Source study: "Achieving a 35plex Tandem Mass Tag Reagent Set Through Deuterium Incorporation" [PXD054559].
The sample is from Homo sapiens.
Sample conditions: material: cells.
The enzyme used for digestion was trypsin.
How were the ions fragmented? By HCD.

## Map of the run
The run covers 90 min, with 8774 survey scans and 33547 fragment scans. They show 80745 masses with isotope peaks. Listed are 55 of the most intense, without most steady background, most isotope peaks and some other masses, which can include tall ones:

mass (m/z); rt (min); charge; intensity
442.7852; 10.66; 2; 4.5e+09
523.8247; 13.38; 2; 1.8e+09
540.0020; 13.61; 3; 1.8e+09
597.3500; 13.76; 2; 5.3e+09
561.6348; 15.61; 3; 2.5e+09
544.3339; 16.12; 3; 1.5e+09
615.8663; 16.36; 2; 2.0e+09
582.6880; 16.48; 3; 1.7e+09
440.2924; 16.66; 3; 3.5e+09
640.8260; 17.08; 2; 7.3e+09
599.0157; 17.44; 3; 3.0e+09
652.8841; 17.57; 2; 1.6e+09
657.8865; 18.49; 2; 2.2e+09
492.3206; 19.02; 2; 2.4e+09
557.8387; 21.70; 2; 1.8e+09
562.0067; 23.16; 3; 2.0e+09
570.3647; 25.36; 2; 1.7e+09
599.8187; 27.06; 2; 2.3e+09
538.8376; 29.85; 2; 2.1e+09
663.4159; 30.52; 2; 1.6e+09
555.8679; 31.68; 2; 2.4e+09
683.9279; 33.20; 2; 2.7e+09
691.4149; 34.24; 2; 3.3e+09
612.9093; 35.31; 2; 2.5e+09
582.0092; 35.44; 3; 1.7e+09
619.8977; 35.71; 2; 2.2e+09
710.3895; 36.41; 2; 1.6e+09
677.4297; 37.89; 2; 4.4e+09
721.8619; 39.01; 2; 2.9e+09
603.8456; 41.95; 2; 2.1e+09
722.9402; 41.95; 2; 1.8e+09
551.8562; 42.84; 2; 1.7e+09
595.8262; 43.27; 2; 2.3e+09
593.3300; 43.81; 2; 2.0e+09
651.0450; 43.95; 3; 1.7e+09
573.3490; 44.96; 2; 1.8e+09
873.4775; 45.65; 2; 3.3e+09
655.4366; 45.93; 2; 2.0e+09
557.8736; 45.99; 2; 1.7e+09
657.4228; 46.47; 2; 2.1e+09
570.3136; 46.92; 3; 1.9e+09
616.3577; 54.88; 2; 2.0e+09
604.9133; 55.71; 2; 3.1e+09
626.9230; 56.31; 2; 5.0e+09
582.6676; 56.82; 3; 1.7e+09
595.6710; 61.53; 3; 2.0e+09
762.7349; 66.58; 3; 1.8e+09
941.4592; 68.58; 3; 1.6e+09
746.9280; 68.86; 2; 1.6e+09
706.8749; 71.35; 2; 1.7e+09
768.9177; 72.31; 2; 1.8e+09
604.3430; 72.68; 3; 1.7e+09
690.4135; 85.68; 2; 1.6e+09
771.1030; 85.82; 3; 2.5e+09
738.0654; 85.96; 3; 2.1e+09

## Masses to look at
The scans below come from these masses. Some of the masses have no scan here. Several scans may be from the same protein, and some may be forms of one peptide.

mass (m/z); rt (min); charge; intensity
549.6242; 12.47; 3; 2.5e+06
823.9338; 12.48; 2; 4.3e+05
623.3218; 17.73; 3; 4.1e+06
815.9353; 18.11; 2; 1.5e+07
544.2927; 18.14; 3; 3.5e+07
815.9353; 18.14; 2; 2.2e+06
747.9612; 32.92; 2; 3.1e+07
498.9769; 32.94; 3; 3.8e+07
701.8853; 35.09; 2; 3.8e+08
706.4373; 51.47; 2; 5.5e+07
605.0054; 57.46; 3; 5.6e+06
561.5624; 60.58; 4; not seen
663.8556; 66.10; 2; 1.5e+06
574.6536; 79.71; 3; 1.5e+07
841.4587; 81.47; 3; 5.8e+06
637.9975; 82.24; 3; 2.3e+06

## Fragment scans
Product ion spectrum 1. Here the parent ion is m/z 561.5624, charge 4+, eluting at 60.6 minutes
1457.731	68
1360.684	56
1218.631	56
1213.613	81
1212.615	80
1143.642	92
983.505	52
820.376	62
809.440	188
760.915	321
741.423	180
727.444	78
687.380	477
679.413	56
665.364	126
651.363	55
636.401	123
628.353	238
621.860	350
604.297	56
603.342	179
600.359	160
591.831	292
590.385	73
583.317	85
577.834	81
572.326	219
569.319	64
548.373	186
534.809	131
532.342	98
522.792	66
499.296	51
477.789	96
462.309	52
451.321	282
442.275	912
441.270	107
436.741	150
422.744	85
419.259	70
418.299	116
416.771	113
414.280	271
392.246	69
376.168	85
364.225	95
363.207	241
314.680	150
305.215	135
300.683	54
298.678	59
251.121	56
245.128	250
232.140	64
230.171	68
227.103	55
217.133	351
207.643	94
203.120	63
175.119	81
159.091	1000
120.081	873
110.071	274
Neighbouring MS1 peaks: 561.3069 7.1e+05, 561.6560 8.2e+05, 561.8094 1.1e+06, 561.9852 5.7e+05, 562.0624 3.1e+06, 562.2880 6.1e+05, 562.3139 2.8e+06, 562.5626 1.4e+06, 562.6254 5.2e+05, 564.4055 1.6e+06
Matched peaks: 120.081: imm(F); 591.831: b8++; 451.321: y1; 110.071: imm(H); 305.215: cleaved tag; 534.809: b7++; 665.364: b9++; 636.401: y3; 477.789: b6++; 364.225: b4++; 583.317: b8-NH3++; 727.444: b4; 590.385: b3
Top hit: [+304.2071]-AITHLNNNFMFGQK[+304.2071]
Assignment confidence: very high, 98%

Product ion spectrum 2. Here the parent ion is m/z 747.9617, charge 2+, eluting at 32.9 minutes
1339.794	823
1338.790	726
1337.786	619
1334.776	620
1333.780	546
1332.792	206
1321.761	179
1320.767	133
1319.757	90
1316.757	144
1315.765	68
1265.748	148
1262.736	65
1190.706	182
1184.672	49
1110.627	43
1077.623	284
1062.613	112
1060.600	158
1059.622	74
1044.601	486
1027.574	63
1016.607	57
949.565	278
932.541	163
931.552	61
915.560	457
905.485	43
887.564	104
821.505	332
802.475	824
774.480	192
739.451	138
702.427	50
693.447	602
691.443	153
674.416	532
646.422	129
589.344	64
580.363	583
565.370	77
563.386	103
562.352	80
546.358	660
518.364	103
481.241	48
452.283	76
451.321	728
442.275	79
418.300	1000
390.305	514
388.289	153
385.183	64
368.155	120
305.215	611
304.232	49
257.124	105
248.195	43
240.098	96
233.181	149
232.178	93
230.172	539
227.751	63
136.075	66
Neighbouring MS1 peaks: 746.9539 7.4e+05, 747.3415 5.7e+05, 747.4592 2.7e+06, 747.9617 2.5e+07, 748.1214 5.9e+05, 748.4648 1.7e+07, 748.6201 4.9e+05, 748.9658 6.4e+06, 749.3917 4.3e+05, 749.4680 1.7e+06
Matched peaks: 418.300: b1; 802.475: b4; 451.321: y1; 546.358: b2; 305.215: cleaved tag; 693.447: y3; 580.363: y2; 674.416: b3; 390.305: a1; 1044.601: b6; 915.560: b5; 821.505: y4; 1077.623: y6; 949.565: y5; 774.480: a4; 932.541: y5-NH3; 1060.600: y6-NH3; 739.451: prec-NH3++; 646.422: a3; 257.124: int QQ; 887.564: a5; 518.364: a2; 562.352: y2-H2O; 1059.622: y6-H2O; 385.183: int QQQ; 1027.574: b6-NH3; 931.552: y5-H2O; 1016.607: a6
Top hit: [+304.2071]-IQQQLEK[+304.2071]
Assignment confidence: high, 90%
Alternatives: [+304.2071]-LQQQLEK[+304.2071] (very low, 10%)

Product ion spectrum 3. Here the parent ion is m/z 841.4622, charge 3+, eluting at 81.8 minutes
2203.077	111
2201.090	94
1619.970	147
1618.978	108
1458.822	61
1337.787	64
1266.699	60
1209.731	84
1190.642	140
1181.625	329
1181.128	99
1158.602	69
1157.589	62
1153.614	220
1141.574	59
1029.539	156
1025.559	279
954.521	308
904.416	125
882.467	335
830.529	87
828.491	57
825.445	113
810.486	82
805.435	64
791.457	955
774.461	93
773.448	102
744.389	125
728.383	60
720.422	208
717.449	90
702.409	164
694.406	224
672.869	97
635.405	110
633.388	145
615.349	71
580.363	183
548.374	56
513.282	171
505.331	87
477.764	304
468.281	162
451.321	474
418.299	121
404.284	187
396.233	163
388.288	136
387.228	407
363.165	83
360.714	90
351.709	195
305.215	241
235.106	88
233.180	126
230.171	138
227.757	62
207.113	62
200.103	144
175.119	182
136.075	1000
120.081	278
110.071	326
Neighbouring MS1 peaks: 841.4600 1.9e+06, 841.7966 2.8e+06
Matched peaks: 136.075: imm(Y); 791.457: b5; 451.321: y1; 882.467: y5; 954.521: b6; 1025.559: b7; 120.081: imm(F); 305.215: cleaved tag; 694.406: y3; 1153.614: b8; 720.422: b4; 404.284: b1; 580.363: y2; 702.409: b4-H2O; 1029.539: y6; 633.388: b3; 200.103: int AQ; 825.445: y4; 773.448: b5-H2O; 235.106: int AY; 505.331: b2; 363.165: int YAQ; 1158.602: y7 13C; 207.113: int AY-CO; 1157.589: y7; 1266.699: b9
Top hit: [+304.2071]-VTQSAYAQIVQFGMNEK[+304.2071]
Assignment confidence: high, 90%

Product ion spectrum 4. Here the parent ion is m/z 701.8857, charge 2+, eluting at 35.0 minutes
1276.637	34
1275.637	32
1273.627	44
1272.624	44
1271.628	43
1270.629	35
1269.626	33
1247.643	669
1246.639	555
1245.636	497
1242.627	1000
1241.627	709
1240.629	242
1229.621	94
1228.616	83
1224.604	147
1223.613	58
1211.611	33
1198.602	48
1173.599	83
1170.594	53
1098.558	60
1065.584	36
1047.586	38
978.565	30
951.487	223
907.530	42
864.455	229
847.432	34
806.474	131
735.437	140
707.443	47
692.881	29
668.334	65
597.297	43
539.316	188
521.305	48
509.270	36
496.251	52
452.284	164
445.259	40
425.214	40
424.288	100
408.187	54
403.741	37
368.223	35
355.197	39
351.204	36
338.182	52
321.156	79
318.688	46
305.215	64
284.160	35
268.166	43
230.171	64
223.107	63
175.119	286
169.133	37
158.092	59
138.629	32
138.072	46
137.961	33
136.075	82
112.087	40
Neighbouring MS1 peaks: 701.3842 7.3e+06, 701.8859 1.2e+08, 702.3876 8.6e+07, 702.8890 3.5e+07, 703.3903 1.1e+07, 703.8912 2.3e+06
Matched peaks: 175.119: y1; 864.455: y8; 951.487: y9; 539.316: b2; 452.284: b1; 735.437: b4; 806.474: b5; 424.288: a1; 136.075: imm(Y); 321.156: y2-NH3; 668.334: y6; 305.215: cleaved tag; 158.092: y1-NH3; 408.187: y3-NH3; 338.182: y2; 496.251: y4; 521.305: b2-H2O; 707.443: a4; 268.166: int PVA; 597.297: y5; 907.530: b6; 112.087: imm(R-NH3); 425.214: y3; 355.197: int SPVA; 1047.586: b8-H2O; 1065.584: b8; 284.160: int SPV; 847.432: y8-NH3; 978.565: b7; 692.881: prec-H2O++
Top hit: [+304.2071]-FSPVATASYR
Assignment confidence: very high, 99%

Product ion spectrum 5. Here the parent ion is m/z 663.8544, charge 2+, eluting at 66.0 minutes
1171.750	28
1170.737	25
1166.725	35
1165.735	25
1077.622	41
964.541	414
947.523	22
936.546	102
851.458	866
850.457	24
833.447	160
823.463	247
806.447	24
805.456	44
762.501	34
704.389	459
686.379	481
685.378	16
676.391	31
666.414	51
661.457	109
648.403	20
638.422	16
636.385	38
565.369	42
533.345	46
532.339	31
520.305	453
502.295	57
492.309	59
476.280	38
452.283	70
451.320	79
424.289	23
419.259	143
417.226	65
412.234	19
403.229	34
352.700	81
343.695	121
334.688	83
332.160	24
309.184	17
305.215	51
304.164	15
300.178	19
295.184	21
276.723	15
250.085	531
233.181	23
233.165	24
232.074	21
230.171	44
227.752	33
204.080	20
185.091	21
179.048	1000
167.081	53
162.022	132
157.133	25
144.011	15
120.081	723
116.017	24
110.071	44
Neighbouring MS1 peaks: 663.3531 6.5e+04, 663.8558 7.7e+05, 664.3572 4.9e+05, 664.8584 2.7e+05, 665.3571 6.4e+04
Matched peaks: 179.048: y1; 851.458: b5; 120.081: imm(F); 250.085: y2; 686.379: b4-H2O; 704.389: b4; 520.305: b2; 964.541: b6; 823.463: a5; 833.447: b5-H2O; 419.259: b1; 936.546: a6; 492.309: a2; 502.295: b2-H2O; 167.081: int PS-H2O; 305.215: cleaved tag; 1077.622: b7; 676.391: a4; 332.160: int PSF; 947.523: b6-NH3; 232.074: y2-H2O; 185.091: int PS
Top hit: [+304.2071]-NTPSFLIAC[+57.0215]
Assignment confidence: very high, 99%

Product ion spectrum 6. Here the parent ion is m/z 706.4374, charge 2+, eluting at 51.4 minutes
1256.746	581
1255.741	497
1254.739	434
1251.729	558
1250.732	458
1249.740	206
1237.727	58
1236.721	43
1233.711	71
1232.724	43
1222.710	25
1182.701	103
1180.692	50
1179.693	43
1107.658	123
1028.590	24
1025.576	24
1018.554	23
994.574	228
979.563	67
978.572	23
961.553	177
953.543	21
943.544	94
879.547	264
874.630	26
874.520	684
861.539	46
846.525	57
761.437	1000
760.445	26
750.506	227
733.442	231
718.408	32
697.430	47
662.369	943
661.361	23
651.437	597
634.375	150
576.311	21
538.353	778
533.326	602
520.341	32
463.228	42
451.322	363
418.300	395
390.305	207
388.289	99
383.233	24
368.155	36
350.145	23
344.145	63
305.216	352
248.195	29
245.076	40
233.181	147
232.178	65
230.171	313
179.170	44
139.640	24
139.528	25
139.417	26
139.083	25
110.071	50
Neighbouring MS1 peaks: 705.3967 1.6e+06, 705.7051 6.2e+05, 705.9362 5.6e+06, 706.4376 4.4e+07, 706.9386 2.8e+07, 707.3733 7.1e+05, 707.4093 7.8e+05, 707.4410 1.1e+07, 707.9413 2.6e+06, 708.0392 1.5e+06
Matched peaks: 761.437: b4; 662.369: b3; 538.353: y2; 874.520: b5; 533.326: b2; 651.437: y3; 418.300: b1; 451.322: y1; 305.216: cleaved tag; 879.547: y5; 733.442: a4; 994.574: y6; 750.506: y4; 390.305: a1; 961.553: b6; 634.375: a3; 943.544: b6-H2O; 344.145: int DEV; 846.525: a5; 697.430: prec-H2O++; 861.539: y5-H2O; 245.076: int DE; 520.341: y2-H2O
Top hit: [+304.2071]-LDEVISK[+304.2071]
Assignment confidence: very high, 99%

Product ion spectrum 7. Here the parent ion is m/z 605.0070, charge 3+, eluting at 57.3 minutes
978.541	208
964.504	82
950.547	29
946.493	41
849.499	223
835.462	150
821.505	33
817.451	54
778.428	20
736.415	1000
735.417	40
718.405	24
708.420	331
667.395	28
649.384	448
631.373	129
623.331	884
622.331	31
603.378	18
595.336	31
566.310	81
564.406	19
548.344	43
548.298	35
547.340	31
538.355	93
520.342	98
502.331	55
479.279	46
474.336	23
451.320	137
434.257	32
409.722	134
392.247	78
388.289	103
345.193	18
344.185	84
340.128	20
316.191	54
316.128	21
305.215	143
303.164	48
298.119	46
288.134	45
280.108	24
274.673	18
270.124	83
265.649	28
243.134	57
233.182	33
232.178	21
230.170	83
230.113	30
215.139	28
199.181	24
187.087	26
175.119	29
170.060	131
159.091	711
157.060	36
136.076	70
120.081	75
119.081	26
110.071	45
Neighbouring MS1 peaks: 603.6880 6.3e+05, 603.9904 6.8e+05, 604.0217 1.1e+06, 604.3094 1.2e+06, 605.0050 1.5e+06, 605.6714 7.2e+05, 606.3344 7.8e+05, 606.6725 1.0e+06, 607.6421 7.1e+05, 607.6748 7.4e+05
Matched peaks: -
Top hit: unknown

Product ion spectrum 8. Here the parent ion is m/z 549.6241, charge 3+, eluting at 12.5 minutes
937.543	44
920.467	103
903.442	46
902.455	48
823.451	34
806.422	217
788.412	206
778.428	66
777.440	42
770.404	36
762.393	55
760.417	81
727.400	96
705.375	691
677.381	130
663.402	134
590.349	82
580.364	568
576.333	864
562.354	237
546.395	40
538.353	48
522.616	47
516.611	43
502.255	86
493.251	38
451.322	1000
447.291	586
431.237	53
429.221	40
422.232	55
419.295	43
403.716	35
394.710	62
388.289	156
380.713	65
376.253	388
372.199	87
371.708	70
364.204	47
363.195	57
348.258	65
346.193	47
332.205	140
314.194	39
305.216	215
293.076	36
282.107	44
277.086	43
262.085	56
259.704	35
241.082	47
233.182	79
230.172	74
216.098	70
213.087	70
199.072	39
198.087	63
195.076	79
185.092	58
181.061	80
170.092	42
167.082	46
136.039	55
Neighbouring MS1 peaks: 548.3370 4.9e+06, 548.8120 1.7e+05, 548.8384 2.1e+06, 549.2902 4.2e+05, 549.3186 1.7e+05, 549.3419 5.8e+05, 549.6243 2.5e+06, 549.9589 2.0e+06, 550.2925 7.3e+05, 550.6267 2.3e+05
Matched peaks: 451.322: y1; 576.333: b3; 705.375: b4; 447.291: b2; 580.364: y2; 376.253: b1; 562.354: y2-H2O; 806.422: b5; 305.216: cleaved tag; 788.412: b5-H2O; 332.205: y3-CH4SO++; 663.402: y3-CH4SO; 677.381: a4; 920.467: b6; 727.400: y3; 216.098: int TN; 778.428: a5; 348.258: a1; 198.087: int TN-H2O; 262.085: int NM[+15.9949]; 902.455: b6-H2O; 364.204: y3++; 903.442: b6-NH3; 277.086: int M[+15.9949]E; 419.295: a2; 777.440: y4-CH4SO
Top hit: [+304.2071]-AAEETNM[+15.9949]EK[+304.2071]
Assignment confidence: very high, 99%

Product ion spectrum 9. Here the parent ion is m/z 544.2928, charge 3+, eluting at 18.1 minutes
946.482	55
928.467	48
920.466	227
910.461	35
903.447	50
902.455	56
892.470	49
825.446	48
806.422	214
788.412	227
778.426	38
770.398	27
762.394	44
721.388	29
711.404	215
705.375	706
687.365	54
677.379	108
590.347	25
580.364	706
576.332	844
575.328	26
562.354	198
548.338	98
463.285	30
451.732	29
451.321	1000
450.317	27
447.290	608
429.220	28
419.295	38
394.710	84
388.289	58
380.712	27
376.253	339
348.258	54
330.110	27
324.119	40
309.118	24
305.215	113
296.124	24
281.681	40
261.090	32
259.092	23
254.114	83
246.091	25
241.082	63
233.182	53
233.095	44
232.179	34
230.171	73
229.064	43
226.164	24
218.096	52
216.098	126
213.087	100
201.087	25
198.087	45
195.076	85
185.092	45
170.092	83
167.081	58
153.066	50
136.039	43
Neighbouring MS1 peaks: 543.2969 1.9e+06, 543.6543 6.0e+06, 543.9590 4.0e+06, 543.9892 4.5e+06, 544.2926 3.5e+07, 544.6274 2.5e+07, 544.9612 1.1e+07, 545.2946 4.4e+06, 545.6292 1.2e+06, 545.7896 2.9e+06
Against scan 8, the neutral mass is about 15.99 Da lighter. Recurring here: scan 8's b1, b2, b3, b4, b5, b6, y1 and y2. Shifted by that mass: that scan's y3 to 711.404.
Matched peaks: 451.321: y1; 576.332: b3; 580.364: y2; 705.375: b4; 447.290: b2; 376.253: b1; 920.466: b6; 788.412: b5-H2O; 711.404: y3; 806.422: b5; 562.354: y2-H2O; 216.098: int TN; 305.215: cleaved tag; 677.379: a4; 548.338: a3; 241.082: int EE-H2O; 902.455: b6-H2O; 348.258: a1; 687.365: b4-H2O; 218.096: int NM-CO; 903.447: b6-NH3; 892.470: a6; 825.446: y4; 198.087: int TN-H2O; 233.095: int ME-CO; 281.681: y2-H2O++; 778.426: a5; 419.295: a2; 261.090: int ME; 201.087: int AE; 246.091: int NM; 226.164: y1++; 259.092: int EE
Top hit: [+304.2071]-AAEETNMEK[+304.2071]
Assignment confidence: very high, 99%

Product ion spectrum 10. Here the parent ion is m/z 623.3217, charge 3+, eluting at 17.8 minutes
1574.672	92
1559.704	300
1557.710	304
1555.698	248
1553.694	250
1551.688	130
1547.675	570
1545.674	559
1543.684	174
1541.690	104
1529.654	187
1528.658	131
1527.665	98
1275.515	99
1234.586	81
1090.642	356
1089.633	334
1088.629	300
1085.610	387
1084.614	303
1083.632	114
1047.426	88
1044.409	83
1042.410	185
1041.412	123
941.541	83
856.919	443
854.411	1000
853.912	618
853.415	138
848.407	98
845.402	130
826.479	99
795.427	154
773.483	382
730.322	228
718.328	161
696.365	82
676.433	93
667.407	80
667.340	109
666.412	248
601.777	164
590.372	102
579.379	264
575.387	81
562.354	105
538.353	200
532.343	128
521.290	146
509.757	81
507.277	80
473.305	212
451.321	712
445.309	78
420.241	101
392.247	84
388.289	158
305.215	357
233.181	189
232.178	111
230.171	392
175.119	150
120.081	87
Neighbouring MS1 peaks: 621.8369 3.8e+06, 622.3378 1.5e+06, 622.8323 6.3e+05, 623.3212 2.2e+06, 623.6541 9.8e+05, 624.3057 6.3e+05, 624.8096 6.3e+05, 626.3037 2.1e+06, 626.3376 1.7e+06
Matched peaks: 451.321: y1; 305.215: cleaved tag; 666.412: y4; 521.290: b2; 392.247: b1; 509.757: y7++; 1234.586: y9
Top hit: [+304.2071]-SEISENTDASGK[+304.2071] + a sodium ion in place of a proton (+21.982 Da) (site open)
Assignment confidence: very low, 35%
Alternatives: something else (moderate, 65%)

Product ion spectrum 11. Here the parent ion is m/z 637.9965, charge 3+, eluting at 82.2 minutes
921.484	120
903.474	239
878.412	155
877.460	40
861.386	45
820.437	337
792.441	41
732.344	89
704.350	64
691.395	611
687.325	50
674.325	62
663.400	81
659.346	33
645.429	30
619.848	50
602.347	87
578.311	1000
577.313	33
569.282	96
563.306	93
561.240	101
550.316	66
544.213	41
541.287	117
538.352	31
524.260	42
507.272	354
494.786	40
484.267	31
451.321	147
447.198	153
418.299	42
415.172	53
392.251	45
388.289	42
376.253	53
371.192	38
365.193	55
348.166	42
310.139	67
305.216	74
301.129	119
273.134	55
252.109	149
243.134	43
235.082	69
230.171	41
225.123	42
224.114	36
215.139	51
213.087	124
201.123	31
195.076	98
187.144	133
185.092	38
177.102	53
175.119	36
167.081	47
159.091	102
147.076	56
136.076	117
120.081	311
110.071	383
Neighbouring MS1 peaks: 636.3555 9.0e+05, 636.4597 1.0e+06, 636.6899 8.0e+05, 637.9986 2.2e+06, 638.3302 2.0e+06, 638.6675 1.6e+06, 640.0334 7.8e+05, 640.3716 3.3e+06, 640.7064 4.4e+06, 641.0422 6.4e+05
Matched peaks: 578.311: b3; 691.395: b4; 110.071: imm(H); 507.272: b2; 820.437: b5; 120.081: imm(F); 903.474: b6-H2O; 878.412: y7; 447.198: y3; 252.109: int NH; 187.144: int TL-CO; 921.484: b6; 301.129: int HY; 136.076: imm(Y); 561.240: y4; 663.400: a4; 305.216: cleaved tag; 310.139: y2; 550.316: a3; 674.325: y5; 147.076: y1; 365.193: int LNH; 273.134: int HY-CO; 415.172: int NHY; 215.139: int TL; 861.386: y7-NH3; 243.134: int LE; 225.123: int LE-H2O; 544.213: y4-NH3; 792.441: a5; 224.114: int NH-CO
Top hit: [+304.2071]-SDALETLGFLNHYQ
Assignment confidence: very high, 99%

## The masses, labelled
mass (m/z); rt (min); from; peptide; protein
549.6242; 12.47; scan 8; [+304.2071]-AAEETNM[+15.9949]EK[+304.2071]; LIMA1
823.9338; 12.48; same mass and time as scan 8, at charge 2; [+304.2071]-AAEETNM[+15.9949]EK[+304.2071]; LIMA1
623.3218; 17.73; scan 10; [+304.2071]-SEISENTDASGK[+304.2071] with a sodium ion in place of a proton (+21.982 Da); the site is not settled (only a guess); LIMA1, if the peptide is right
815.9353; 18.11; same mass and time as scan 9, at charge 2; [+304.2071]-AAEETNMEK[+304.2071]; LIMA1
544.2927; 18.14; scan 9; [+304.2071]-AAEETNMEK[+304.2071]; LIMA1
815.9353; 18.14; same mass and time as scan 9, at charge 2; [+304.2071]-AAEETNMEK[+304.2071]; LIMA1
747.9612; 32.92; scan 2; [+304.2071]-IQQQLEK[+304.2071]; SRPRB (or a close relative)
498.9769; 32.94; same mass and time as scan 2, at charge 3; [+304.2071]-IQQQLEK[+304.2071]; SRPRB (or a close relative)
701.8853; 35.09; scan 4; [+304.2071]-FSPVATASYR; POLR1C
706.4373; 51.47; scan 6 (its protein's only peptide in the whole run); [+304.2071]-LDEVISK[+304.2071]; DAXX (rests on one peptide)
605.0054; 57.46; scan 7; unknown; -
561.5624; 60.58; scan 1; [+304.2071]-AITHLNNNFMFGQK[+304.2071]; HNRNPL
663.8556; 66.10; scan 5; [+304.2071]-NTPSFLIAC[+57.0215]; SRPRB
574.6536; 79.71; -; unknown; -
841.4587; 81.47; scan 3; [+304.2071]-VTQSAYAQIVQFGMNEK[+304.2071]; AFG3L2
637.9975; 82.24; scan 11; [+304.2071]-SDALETLGFLNHYQ; HNRNPL

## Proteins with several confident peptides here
- Scans 1 and 11: 2 peptides of Heterogeneous nuclear ribonucleoprotein L (HNRNPL, P14866). These scans cover residues 435-448 and 553-566 of its 589 residues.
- Scans 2 and 5: 2 peptides of Signal recognition particle receptor subunit beta (SRPRB, Q9Y5M8). These scans cover residues 171-179 and 193-199 of its 271 residues. 1 of the peptides could also come from a close relative.